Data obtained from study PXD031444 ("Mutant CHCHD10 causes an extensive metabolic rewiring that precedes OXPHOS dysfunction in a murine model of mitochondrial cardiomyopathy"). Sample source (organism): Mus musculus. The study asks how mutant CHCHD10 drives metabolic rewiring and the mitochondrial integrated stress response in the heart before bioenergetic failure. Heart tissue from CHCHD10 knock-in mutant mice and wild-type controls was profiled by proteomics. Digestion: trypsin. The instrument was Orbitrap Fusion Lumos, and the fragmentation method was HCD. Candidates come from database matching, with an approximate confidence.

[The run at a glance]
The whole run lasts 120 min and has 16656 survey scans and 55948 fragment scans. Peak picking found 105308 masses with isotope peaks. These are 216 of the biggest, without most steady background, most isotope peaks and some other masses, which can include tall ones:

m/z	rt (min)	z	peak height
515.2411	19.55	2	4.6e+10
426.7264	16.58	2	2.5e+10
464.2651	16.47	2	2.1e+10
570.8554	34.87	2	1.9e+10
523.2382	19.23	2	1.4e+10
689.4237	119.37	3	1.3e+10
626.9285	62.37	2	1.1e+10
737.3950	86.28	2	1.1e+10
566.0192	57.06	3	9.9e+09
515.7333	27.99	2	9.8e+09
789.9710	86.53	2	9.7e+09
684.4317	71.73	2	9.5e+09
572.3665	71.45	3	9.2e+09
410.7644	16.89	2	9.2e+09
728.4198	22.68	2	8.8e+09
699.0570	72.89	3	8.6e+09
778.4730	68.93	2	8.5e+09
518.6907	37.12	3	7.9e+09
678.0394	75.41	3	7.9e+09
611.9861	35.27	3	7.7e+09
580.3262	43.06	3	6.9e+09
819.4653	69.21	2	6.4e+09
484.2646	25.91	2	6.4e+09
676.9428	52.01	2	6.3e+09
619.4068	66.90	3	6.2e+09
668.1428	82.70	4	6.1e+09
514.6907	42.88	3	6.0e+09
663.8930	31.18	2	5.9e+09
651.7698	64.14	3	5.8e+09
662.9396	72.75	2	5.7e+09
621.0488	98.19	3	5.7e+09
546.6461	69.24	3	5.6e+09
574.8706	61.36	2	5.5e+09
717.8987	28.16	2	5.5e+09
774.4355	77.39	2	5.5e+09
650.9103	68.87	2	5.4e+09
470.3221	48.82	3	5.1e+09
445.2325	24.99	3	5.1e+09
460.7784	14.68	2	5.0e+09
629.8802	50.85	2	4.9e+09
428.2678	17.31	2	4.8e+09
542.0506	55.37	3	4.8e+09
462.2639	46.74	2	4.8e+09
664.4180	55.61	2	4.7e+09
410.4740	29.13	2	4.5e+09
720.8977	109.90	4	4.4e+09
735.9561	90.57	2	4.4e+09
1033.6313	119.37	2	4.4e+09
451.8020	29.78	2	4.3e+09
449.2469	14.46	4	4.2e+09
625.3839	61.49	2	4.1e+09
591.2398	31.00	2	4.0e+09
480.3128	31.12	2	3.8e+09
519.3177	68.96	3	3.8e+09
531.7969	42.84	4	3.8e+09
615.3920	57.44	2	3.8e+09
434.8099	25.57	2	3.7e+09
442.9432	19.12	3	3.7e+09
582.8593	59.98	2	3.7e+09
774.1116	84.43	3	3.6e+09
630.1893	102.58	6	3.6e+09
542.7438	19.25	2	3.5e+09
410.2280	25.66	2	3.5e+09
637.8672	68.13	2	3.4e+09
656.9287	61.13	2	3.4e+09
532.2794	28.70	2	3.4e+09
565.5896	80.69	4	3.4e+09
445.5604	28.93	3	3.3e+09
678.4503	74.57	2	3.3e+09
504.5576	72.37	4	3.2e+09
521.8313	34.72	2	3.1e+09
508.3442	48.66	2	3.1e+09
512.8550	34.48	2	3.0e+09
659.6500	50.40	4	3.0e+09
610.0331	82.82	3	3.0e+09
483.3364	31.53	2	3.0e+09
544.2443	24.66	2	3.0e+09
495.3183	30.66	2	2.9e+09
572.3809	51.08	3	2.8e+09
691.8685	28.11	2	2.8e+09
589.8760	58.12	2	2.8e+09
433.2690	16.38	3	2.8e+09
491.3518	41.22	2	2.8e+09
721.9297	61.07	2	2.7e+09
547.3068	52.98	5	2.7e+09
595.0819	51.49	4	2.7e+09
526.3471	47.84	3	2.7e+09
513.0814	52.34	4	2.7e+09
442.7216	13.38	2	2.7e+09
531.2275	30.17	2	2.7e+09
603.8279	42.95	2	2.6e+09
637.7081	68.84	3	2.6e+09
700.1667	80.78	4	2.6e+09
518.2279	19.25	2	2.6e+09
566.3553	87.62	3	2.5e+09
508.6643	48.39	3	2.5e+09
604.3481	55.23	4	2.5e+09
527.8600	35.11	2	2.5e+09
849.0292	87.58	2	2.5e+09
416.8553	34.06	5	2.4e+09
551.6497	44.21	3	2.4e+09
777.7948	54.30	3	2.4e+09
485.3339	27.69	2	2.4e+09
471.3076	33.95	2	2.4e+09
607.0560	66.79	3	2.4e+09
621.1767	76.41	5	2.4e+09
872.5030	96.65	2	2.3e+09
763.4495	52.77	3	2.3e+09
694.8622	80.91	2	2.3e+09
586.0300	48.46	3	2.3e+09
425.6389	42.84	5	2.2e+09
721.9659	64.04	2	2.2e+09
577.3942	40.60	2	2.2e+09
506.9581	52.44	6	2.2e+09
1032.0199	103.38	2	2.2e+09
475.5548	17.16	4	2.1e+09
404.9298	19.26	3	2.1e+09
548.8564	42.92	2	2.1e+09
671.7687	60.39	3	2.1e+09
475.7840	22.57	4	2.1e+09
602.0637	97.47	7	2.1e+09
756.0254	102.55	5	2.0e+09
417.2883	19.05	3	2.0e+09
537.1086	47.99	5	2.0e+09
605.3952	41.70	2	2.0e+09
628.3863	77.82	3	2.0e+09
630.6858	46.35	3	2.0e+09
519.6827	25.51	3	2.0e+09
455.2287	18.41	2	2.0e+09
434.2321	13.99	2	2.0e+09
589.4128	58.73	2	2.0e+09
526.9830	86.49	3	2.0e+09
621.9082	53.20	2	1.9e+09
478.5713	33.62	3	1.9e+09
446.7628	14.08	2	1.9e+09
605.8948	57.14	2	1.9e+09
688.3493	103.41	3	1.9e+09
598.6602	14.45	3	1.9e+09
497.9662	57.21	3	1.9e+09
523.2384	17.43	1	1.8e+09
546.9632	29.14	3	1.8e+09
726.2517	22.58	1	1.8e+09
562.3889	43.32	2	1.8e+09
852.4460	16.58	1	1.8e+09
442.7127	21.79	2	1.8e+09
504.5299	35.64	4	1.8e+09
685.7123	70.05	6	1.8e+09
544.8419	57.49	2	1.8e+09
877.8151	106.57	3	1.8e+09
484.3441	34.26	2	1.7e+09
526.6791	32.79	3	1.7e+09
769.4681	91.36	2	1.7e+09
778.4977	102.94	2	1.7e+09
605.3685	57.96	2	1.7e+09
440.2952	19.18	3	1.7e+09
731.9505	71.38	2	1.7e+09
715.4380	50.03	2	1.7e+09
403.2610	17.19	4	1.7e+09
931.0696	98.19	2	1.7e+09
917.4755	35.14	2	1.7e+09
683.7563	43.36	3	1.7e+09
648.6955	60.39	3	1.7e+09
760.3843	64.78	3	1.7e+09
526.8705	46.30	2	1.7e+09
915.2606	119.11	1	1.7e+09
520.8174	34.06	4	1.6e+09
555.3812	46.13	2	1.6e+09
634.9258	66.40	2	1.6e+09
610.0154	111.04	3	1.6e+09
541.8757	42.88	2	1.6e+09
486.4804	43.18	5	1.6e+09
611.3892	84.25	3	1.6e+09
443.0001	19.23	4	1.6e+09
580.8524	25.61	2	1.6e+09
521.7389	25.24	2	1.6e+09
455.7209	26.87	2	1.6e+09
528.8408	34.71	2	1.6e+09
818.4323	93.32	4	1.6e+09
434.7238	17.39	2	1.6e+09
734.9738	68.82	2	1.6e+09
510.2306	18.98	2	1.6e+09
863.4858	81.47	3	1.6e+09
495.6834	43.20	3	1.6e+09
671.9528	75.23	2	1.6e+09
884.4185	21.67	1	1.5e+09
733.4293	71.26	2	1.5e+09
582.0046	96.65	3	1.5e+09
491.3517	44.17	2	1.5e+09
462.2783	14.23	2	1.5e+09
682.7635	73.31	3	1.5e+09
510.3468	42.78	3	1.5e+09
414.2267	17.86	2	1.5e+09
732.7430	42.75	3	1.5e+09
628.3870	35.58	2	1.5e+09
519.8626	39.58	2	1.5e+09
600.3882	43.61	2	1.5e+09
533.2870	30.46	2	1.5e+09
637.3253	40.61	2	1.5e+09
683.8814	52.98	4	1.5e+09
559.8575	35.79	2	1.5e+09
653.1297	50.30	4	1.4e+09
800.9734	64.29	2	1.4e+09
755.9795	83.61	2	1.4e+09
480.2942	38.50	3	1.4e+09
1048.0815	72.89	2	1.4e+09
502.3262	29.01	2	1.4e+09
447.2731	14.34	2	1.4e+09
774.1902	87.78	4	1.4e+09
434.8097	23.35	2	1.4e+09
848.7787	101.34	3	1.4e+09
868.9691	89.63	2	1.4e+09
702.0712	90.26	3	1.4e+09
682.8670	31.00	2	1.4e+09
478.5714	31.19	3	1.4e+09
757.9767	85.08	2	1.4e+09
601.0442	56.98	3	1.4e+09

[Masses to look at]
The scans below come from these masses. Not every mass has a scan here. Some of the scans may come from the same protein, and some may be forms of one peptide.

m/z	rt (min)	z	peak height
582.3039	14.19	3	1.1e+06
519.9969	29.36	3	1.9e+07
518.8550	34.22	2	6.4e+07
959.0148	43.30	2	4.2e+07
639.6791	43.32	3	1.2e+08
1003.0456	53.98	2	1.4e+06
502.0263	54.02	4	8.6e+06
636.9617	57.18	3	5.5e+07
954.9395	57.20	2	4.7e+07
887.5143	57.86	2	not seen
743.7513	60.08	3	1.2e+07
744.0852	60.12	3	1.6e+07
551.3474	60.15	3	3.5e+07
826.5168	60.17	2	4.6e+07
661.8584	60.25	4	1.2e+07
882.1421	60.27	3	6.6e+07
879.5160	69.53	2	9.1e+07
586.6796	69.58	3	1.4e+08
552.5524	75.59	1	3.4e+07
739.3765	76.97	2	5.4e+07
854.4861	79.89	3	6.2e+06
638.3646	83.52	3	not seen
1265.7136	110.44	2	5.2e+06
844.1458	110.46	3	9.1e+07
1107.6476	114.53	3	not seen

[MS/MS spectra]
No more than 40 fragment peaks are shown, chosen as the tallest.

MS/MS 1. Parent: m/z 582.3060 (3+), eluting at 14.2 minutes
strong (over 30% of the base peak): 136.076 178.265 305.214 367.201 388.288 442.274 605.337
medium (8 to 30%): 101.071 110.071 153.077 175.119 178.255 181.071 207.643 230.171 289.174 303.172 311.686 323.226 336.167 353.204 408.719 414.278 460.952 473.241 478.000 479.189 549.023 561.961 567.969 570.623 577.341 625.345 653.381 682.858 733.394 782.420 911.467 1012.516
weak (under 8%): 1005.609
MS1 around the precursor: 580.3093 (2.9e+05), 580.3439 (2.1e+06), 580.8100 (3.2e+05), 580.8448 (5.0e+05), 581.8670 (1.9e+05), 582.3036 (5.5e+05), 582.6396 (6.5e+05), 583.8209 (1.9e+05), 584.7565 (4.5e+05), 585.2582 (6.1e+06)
First choice: [TMTpro]-HYQTEEK[TMTpro]SD
How sure: very high, 99%
From: General transcription factor IIF subunit 2 (Gtf2f2, Q8R0A0)
Peak annotations: 101.071 = imm. Q, 110.071 = imm. H, 136.076 = imm. Y, 303.172 = b2++, 305.214 = cleaved tag, 367.201 = b3++, 408.719 = b4-H2O++, 414.278 = a1, 442.274 = b1, 473.241 = b5-H2O++, 577.341 = a2, 605.337 = b2, 653.381 = y3, 733.394 = b3, 782.420 = y4, 911.467 = y5, 1012.516 = y6

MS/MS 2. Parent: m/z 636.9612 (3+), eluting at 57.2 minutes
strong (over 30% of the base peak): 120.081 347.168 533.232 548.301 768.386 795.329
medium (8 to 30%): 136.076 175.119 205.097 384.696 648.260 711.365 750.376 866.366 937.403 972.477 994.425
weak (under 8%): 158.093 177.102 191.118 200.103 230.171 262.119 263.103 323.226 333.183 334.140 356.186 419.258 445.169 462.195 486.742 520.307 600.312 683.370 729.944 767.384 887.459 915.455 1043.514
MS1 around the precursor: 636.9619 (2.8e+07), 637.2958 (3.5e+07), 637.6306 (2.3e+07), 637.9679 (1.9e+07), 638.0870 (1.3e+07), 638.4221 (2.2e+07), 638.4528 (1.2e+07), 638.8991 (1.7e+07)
First choice: [TMTpro]-GGEYGFGAAFDADGDR
How sure: very high, 99%
From: Phosphoglucomutase-like protein 5 (Pgm5, Q8BZF8)
Peak annotations: 120.081 = imm. F, 136.076 = imm. Y, 158.093 = y1-NH3, 175.119 = y1, 177.102 = GF-CO internal, 200.103 = GAA internal, 205.097 = GF internal, 262.119 = GFG internal, 263.103 = FD internal, 334.140 = AFD internal, 347.168 = y3, 419.258 = b2, 445.169 = y4-NH3, 462.195 = y4, 520.307 = a3, 533.232 = y5, 548.301 = b3, 648.260 = y6, 683.370 = a4, 711.365 = b4, 750.376 = b5-H2O, 768.386 = b5, 795.329 = y7, 866.366 = y8, 887.459 = a6, 915.455 = b6, 937.403 = y9, 972.477 = b7, 994.425 = y10, 1043.514 = b8

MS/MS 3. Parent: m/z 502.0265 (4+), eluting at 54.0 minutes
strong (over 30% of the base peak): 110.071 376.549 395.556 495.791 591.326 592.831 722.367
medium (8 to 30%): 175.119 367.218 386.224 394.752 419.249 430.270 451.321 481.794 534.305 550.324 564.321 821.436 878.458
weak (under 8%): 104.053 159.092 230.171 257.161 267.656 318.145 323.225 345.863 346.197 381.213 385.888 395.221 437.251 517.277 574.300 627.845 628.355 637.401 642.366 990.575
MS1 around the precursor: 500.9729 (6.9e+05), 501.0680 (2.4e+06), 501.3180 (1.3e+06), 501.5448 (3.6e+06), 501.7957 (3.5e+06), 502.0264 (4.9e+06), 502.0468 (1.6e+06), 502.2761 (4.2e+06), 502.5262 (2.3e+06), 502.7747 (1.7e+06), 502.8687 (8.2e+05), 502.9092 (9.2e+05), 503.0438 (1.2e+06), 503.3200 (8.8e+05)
First choice: [TMTpro]-IRVDAMHGVMGPYVR
How sure: very high, 99%
From: Phosphoglucomutase-like protein 5 (Pgm5, Q8BZF8)
Peak annotations: 104.053 = imm. M, 110.071 = imm. H, 175.119 = y1, 257.161 = y2-NH3, 267.656 = y4++, 318.145 = GPY internal, 376.549 = b7+++, 394.752 = b4++, 395.556 = b8+++, 430.270 = b5++, 437.251 = y3, 495.791 = b6++, 517.277 = y4-NH3, 534.305 = y4, 564.321 = b7++, 574.300 = y5-NH3, 591.326 = y5, 592.831 = b8++, 642.366 = b9++, 722.367 = y6, 821.436 = y7, 878.458 = y8, 990.575 = b6

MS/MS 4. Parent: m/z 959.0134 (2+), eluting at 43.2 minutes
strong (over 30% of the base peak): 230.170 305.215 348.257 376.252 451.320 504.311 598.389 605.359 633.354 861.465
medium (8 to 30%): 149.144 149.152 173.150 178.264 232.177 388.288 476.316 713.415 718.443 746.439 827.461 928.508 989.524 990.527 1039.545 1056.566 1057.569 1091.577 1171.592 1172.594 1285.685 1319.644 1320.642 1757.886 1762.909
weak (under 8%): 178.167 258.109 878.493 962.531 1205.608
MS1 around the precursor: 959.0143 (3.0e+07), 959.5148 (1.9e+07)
First choice: [TMTpro]-AQEIDQTNDFK[TMTpro]
How sure: very high, 99%
From: Isovaleryl-CoA dehydrogenase, mitochondrial (Ivd, Q9JHI5)
Peak annotations: 258.109 = QE internal, 305.215 = cleaved tag, 348.257 = a1, 376.252 = b1, 451.320 = y1, 476.316 = a2, 504.311 = b2, 598.389 = y2, 605.359 = a3, 633.354 = b3, 713.415 = y3, 718.443 = a4, 746.439 = b4, 827.461 = y4, 861.465 = b5, 928.508 = y5, 989.524 = b6, 990.527 = b6 iso1, 1039.545 = y6-NH3, 1056.566 = y6, 1171.592 = y7, 1172.594 = y7 iso1, 1319.644 = b9

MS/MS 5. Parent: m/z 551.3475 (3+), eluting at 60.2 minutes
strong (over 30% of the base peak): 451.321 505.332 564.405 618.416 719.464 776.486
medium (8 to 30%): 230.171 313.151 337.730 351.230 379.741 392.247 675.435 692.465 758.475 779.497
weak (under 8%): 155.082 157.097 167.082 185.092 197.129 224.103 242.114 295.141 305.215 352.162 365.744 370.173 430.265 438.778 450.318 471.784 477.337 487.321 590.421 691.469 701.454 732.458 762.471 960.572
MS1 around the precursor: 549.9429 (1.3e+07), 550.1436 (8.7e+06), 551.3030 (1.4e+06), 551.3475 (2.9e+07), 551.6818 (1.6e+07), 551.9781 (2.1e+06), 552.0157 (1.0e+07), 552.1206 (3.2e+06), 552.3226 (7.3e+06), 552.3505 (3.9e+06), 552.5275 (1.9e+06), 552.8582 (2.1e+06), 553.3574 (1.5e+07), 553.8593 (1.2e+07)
First choice: [TMTpro]-SLLTGPSQLK[TMTpro]
How sure: very high, 99%
From: Phosphoglucomutase-like protein 5 (Pgm5, Q8BZF8)
Peak annotations: 155.082 = GP internal, 157.097 = PS-CO internal, 167.082 = PS-H2O internal, 185.092 = PS internal, 224.103 = GPS-H2O internal, 242.114 = GPS internal, 295.141 = PSQ-H2O internal, 305.215 = cleaved tag, 313.151 = PSQ internal, 370.173 = GPSQ internal, 392.247 = b1, 430.265 = y5-NH3++, 438.778 = y5++, 451.321 = y1, 477.337 = a2, 487.321 = b2-H2O, 505.332 = b2, 564.405 = y2, 590.421 = a3, 618.416 = b3, 675.435 = y3-NH3, 691.469 = a4, 692.465 = y3, 701.454 = b4-H2O, 719.464 = b4, 758.475 = b5-H2O, 762.471 = y4-NH3, 776.486 = b5, 779.497 = y4, 960.572 = b7

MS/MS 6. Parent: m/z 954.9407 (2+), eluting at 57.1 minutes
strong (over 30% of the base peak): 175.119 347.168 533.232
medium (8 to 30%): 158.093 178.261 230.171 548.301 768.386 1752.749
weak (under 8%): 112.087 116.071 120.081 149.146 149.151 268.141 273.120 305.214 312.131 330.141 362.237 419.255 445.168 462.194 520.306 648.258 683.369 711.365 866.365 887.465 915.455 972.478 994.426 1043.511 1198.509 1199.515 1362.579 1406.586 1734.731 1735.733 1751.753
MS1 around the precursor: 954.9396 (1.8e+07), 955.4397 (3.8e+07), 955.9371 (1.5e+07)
The same neutral mass as scan 2, in a different charge state and at about the same time. Shared peaks include scan 2's b8, y1, y3, y4, y5, y6, y8 and y10.
First choice: [TMTpro]-GGEYGFGAAFDADGDR
How sure: very high, 99%
From: Phosphoglucomutase-like protein 5 (Pgm5, Q8BZF8)
Peak annotations: 112.087 = imm. R-NH3, 120.081 = imm. F, 158.093 = y1-NH3, 175.119 = y1, 273.120 = y2-NH3, 305.214 = cleaved tag, 330.141 = y3-NH3, 347.168 = y3, 362.237 = b1, 419.255 = b2, 445.168 = y4-NH3, 462.194 = y4, 520.306 = a3, 533.232 = y5, 548.301 = b3, 648.258 = y6, 683.369 = a4, 711.365 = b4, 768.386 = b5, 866.365 = y8, 915.455 = b6, 972.478 = b7, 994.426 = y10, 1043.511 = b8, 1198.509 = y12

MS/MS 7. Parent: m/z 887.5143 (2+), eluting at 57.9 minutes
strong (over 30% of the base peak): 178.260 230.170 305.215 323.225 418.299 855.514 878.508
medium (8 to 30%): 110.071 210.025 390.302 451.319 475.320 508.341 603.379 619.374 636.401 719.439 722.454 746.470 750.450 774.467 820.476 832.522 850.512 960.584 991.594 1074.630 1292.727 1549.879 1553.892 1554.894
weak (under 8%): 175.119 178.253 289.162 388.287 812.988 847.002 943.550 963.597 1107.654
First choice: [TMTpro]-IGQFQLM[Oxidation]QGK[TMTpro]
How sure: very high, 99%
From: Isovaleryl-CoA dehydrogenase, mitochondrial (Ivd, Q9JHI5)
Peak annotations: 305.215 = cleaved tag, 390.302 = a1, 418.299 = b1, 451.319 = y1, 475.320 = b2, 508.341 = y2, 603.379 = b3, 619.374 = y3-NH3, 636.401 = y3, 719.439 = y4-CH4SO, 722.454 = a4, 750.450 = b4, 832.522 = y5-CH4SO, 850.512 = a5, 855.514 = precursor-CH4SO++, 878.508 = b5, 960.584 = y6-CH4SO, 963.597 = a6, 991.594 = b6, 1074.630 = b7-CH4SO, 1107.654 = y7-CH4SO, 1292.727 = y9-CH4SO

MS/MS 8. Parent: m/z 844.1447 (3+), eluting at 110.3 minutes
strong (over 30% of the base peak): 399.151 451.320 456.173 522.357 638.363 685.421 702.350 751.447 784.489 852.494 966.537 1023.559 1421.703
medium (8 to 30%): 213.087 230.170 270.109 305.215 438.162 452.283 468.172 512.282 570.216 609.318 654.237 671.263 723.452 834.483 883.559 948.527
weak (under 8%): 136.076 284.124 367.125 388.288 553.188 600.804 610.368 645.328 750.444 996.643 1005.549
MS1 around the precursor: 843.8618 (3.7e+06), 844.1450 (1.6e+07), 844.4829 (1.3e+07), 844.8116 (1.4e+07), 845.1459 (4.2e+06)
First choice: [TMTpro]-FWITNGPDADILVVYAK[TMTpro]
How sure: very high, 99%
From: Isovaleryl-CoA dehydrogenase, mitochondrial (Ivd, Q9JHI5)
Peak annotations: 136.076 = imm. Y, 213.087 = PD internal, 270.109 = GPD internal, 284.124 = PDA internal, 305.215 = cleaved tag, 399.151 = PDAD internal, 451.320 = y1, 452.283 = b1, 522.357 = y2, 610.368 = a2, 638.363 = b2, 685.421 = y3, 723.452 = a3, 751.447 = b3, 784.489 = y4, 834.483 = b4-H2O, 852.494 = b4, 883.559 = y5, 948.527 = b5-H2O, 966.537 = b5, 996.643 = y6, 1005.549 = b6-H2O, 1023.559 = b6, 1421.703 = b10

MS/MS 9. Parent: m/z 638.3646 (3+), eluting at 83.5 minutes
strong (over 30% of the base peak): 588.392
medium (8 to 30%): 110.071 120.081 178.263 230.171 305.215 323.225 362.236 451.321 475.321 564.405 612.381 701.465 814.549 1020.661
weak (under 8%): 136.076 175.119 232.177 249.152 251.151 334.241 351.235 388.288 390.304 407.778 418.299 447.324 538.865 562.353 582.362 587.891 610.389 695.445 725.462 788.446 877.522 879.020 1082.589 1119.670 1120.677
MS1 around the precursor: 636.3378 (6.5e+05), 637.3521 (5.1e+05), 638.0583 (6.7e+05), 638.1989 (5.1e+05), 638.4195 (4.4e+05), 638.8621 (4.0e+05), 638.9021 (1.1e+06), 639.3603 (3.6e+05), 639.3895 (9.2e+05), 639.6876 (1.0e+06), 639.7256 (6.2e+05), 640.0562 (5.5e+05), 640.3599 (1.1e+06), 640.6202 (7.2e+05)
First choice: no reliable match

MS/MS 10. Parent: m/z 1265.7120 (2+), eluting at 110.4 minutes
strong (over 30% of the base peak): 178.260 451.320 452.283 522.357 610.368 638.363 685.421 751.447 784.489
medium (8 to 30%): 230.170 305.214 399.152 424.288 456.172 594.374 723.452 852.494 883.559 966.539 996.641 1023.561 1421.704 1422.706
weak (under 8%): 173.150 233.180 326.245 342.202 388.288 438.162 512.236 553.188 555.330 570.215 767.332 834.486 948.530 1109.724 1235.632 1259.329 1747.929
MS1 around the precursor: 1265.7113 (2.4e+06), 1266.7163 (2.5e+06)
Same neutral mass as scan 8, in a different charge state and at about the same time. The peaks in common include scan 8's b6, b10, y1, y2, y3, y4, y5 and y6.
First choice: [TMTpro]-FWITNGPDADILVVYAK[TMTpro]
How sure: very high, 99%
From: Isovaleryl-CoA dehydrogenase, mitochondrial (Ivd, Q9JHI5)
Peak annotations: 305.214 = cleaved tag, 326.245 = ILV internal, 342.202 = DIL internal, 399.152 = PDAD internal, 424.288 = a1, 451.320 = y1, 452.283 = b1, 512.236 = PDADI internal, 522.357 = y2, 610.368 = a2, 638.363 = b2, 685.421 = y3, 723.452 = a3, 751.447 = b3, 784.489 = y4, 834.486 = b4-H2O, 852.494 = b4, 883.559 = y5, 948.530 = b5-H2O, 966.539 = b5, 996.641 = y6, 1023.561 = b6, 1109.724 = y7, 1235.632 = b8, 1421.704 = b10, 1422.706 = b10 iso1

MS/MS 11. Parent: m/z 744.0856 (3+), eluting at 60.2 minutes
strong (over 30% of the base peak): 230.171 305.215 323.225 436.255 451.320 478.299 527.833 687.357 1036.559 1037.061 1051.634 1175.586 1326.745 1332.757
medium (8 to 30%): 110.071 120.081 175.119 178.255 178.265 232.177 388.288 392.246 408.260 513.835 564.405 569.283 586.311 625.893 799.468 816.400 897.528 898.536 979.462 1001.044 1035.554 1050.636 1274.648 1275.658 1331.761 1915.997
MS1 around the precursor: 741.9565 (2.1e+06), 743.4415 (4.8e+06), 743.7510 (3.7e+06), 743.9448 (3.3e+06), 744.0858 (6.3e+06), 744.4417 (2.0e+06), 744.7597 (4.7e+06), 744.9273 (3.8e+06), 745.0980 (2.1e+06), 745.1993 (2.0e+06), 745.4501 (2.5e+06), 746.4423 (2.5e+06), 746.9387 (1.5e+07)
First choice: [TMTpro]-SMK[TMTpro]VPVYETPAGWR isolated at M+1
How sure: very high, 99%
From: Phosphoglucomutase-like protein 5 (Pgm5, Q8BZF8)
Peak annotations: 175.119 = y1, 305.215 = cleaved tag, 392.246 = b1, 478.299 = b3++, 527.833 = b4++, 569.283 = y5-NH3, 586.311 = y5, 625.893 = b6++, 687.357 = y6, 816.400 = y7, 979.462 = y8, 1175.586 = y10, 1274.648 = y11, 1275.658 = y11 iso1

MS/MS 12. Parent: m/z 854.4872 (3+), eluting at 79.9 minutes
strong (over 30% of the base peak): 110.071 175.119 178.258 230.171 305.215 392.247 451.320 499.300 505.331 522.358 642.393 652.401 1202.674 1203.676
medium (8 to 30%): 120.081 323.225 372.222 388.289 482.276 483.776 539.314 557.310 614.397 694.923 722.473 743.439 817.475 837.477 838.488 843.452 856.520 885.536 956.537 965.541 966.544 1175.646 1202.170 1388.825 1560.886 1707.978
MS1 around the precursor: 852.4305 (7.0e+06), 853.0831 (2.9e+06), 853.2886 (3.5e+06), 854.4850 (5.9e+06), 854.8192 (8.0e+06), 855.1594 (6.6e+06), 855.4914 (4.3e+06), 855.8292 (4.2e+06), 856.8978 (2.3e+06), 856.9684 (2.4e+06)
First choice: [TMTpro]-SFIGQQFAVGSHIYSIAK[TMTpro]
How sure: very high, 99%
From: Phosphoglucomutase-like protein 5 (Pgm5, Q8BZF8)
Peak annotations: 110.071 = imm. H, 120.081 = imm. F, 305.215 = cleaved tag, 392.247 = b1, 451.320 = y1, 505.331 = y2-NH3, 522.358 = y2, 539.314 = b2, 652.401 = b3, 722.473 = y4, 837.477 = b5, 838.488 = b5 iso1, 885.536 = y5, 965.541 = b6, 966.544 = b6 iso1
Probable second peptide in the scan: [TMTpro]-SLHTLFGDK[TMTpro]LC[Carbamidomethyl]AIPNLR (3+, m/z 855.16): 175.119 = y1, 499.300 = y4, 642.393 = b3, 743.439 = b4, 843.452 = y7, 856.520 = b5, 956.537 = y8, 1175.646 = b8, 1560.886 = y11

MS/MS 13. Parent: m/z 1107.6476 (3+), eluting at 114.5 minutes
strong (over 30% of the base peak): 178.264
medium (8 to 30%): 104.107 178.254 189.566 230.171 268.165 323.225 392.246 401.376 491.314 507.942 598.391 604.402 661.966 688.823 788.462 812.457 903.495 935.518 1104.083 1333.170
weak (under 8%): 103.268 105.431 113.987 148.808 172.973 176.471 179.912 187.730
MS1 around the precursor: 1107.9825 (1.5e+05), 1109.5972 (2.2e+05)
First choice: [TMTpro]-SVILPLPQNVK[TMTpro]DYLLDDGTLVVSGR isolated at M+1
How sure: low, 60%
From: Translation initiation factor eIF2 assembly protein (Cdc123, Q8CII2), if the peptide is right
Peak annotations: 392.246 = b1, 491.314 = b2, 604.402 = b3, 788.462 = y8, 903.495 = y9

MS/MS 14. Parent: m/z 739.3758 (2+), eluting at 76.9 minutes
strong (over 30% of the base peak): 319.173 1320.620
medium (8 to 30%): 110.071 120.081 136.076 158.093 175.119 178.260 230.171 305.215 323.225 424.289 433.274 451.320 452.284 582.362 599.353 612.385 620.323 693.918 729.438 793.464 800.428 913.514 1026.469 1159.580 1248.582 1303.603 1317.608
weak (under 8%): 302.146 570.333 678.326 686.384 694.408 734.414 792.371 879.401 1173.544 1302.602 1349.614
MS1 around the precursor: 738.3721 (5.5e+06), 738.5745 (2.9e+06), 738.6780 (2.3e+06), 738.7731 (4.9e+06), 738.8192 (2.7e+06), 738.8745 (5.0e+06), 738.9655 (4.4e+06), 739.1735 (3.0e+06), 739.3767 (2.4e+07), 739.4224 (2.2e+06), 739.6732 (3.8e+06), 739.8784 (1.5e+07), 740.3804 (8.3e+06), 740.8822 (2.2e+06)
First choice: [TMTpro]-FFSNLMDSGR
How sure: very high, 99%
From: Phosphoglucomutase-like protein 5 (Pgm5, Q8BZF8)
Peak annotations: 120.081 = imm. F, 158.093 = y1-NH3, 175.119 = y1, 302.146 = y3-NH3, 305.215 = cleaved tag, 319.173 = y3, 424.289 = a1, 452.284 = b1, 599.353 = b2, 678.326 = y6, 686.384 = b3, 792.371 = y7, 800.428 = b4, 879.401 = y8, 913.514 = b5, 1026.469 = y9, 1159.580 = b7

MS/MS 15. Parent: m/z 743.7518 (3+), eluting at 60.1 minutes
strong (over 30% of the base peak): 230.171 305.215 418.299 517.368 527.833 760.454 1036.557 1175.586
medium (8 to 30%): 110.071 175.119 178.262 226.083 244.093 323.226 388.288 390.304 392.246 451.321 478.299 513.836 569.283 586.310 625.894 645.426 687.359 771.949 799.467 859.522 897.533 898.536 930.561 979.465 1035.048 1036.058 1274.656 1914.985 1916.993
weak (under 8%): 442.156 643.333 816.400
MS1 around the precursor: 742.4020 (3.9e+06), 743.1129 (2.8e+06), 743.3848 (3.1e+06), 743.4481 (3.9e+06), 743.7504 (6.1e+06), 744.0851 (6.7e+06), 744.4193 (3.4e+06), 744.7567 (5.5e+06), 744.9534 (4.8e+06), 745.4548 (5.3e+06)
First choice: [TMTpro]-SMK[TMTpro]VPVYETPAGWR
How sure: very high, 99%
From: Phosphoglucomutase-like protein 5 (Pgm5, Q8BZF8)
Peak annotations: 175.119 = y1, 305.215 = cleaved tag, 392.246 = b1, 478.299 = b3++, 527.833 = b4++, 569.283 = y5-NH3, 586.310 = y5, 625.894 = b6++, 687.359 = y6, 771.949 = b8++, 816.400 = y7, 979.465 = y8, 1175.586 = y10, 1274.656 = y11

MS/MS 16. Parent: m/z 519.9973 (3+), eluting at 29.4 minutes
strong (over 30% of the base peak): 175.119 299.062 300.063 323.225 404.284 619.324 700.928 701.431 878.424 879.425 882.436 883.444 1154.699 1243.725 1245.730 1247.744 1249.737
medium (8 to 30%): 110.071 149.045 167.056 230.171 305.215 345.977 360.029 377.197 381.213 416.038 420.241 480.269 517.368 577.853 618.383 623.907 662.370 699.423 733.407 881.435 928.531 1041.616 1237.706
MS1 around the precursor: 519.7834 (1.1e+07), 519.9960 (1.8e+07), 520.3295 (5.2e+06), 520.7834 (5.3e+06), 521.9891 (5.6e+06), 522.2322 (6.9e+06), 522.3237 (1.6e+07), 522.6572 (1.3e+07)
First choice: unassigned

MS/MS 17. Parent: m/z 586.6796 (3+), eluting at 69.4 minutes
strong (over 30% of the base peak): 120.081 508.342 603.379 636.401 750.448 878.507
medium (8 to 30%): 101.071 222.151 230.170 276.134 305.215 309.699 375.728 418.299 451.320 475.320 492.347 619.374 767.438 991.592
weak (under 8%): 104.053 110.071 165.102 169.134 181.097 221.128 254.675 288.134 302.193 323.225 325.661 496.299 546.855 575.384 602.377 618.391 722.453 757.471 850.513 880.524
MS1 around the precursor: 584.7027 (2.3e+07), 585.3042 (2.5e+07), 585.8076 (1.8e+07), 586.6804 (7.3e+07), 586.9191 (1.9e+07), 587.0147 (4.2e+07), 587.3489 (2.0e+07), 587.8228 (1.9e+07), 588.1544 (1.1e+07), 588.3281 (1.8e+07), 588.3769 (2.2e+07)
Against scan 7, the neutral mass is about 16.00 Da lighter. Recurring here: scan 7's b2, b3, b4, b5, b6, y1, y2 and y3.
First choice: [TMTpro]-IGQFQLMQGK[TMTpro]
How sure: very high, 99%
From: Isovaleryl-CoA dehydrogenase, mitochondrial (Ivd, Q9JHI5)
Peak annotations: 101.071 = imm. Q, 104.053 = imm. M, 120.081 = imm. F, 254.675 = y2++, 276.134 = QF internal, 305.215 = cleaved tag, 418.299 = b1, 451.320 = y1, 475.320 = b2, 508.342 = y2, 575.384 = a3, 603.379 = b3, 618.391 = y3-H2O, 619.374 = y3-NH3, 636.401 = y3, 722.453 = a4, 750.448 = b4, 767.438 = y4, 850.513 = a5, 878.507 = b5, 880.524 = y5, 991.592 = b6

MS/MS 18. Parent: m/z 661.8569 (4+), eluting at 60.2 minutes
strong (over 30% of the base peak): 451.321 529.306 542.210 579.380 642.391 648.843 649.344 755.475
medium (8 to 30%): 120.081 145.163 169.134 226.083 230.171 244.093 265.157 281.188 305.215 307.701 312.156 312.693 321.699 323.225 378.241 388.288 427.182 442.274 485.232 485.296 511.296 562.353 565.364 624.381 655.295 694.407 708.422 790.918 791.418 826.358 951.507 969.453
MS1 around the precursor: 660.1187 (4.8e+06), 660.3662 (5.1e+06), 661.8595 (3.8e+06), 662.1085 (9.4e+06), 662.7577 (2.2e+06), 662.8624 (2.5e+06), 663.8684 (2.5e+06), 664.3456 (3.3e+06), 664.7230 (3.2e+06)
First choice: [TMTpro]-HSILPVDDDINGLNEEQK[TMTpro]
How sure: very high, 99%
From: Isovaleryl-CoA dehydrogenase, mitochondrial (Ivd, Q9JHI5)
Peak annotations: 226.083 = NE-H2O internal, 244.093 = NE internal, 265.157 = b2++, 305.215 = cleaved tag, 312.156 = PVD internal, 312.693 = b3-H2O++, 321.699 = b3++, 378.241 = b4++, 427.182 = PVDD internal, 442.274 = b1, 451.321 = y1, 511.296 = b2-H2O, 529.306 = b2, 542.210 = PVDDD internal, 562.353 = y2-NH3, 579.380 = y2, 624.381 = b3-H2O, 642.391 = b3, 648.843 = b9++, 649.344 = b9++ iso1, 655.295 = PVDDDI internal, 708.422 = y3, 755.475 = b4, 790.918 = b12++, 791.418 = b12++ iso1, 951.507 = y5

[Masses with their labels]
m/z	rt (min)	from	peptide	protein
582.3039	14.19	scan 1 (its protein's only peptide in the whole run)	[TMTpro]-HYQTEEK[TMTpro]SD	Gtf2f2 (rests on one peptide)
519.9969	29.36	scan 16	unassigned	-
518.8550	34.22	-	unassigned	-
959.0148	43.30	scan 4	[TMTpro]-AQEIDQTNDFK[TMTpro]	Ivd
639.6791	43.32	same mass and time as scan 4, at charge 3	[TMTpro]-AQEIDQTNDFK[TMTpro]	Ivd
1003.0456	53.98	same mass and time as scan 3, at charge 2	[TMTpro]-IRVDAMHGVMGPYVR	Pgm5
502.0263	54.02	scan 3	[TMTpro]-IRVDAMHGVMGPYVR	Pgm5
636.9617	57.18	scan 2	[TMTpro]-GGEYGFGAAFDADGDR	Pgm5
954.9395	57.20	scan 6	[TMTpro]-GGEYGFGAAFDADGDR	Pgm5
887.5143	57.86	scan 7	[TMTpro]-IGQFQLM[Oxidation]QGK[TMTpro]	Ivd
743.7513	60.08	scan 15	[TMTpro]-SMK[TMTpro]VPVYETPAGWR	Pgm5
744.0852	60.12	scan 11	[TMTpro]-SMK[TMTpro]VPVYETPAGWR isolated at M+1	Pgm5
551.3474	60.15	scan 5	[TMTpro]-SLLTGPSQLK[TMTpro]	Pgm5
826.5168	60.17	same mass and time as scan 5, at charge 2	[TMTpro]-SLLTGPSQLK[TMTpro]	Pgm5
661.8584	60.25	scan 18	[TMTpro]-HSILPVDDDINGLNEEQK[TMTpro]	Ivd
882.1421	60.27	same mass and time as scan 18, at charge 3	[TMTpro]-HSILPVDDDINGLNEEQK[TMTpro]	Ivd
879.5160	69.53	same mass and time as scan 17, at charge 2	[TMTpro]-IGQFQLMQGK[TMTpro]	Ivd
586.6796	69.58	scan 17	[TMTpro]-IGQFQLMQGK[TMTpro]	Ivd
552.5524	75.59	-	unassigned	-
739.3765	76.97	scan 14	[TMTpro]-FFSNLMDSGR	Pgm5
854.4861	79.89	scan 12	[TMTpro]-SFIGQQFAVGSHIYSIAK[TMTpro]	Pgm5
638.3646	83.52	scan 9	unassigned	-
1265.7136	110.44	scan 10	[TMTpro]-FWITNGPDADILVVYAK[TMTpro]	Ivd
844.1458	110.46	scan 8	[TMTpro]-FWITNGPDADILVVYAK[TMTpro]	Ivd
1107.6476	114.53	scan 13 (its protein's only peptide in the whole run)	[TMTpro]-SVILPLPQNVK[TMTpro]DYLLDDGTLVVSGR isolated at M+1 (uncertain)	Cdc123, if the peptide is right (rests on one peptide)

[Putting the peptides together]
- Scans 2, 3, 5, 6, 11, 12, 14 and 15: 6 peptides of Phosphoglucomutase-like protein 5 (Pgm5, Q8BZF8). These scans cover residues 215-239, 283-298, 352-375 and 458-475 of its 567 residues.
- Scans 4, 7, 8, 10, 17 and 18: 4 peptides of Isovaleryl-CoA dehydrogenase, mitochondrial (Ivd, Q9JHI5). These scans cover residues 31-48, 66-76, 195-211 and 317-326 of its 424 residues.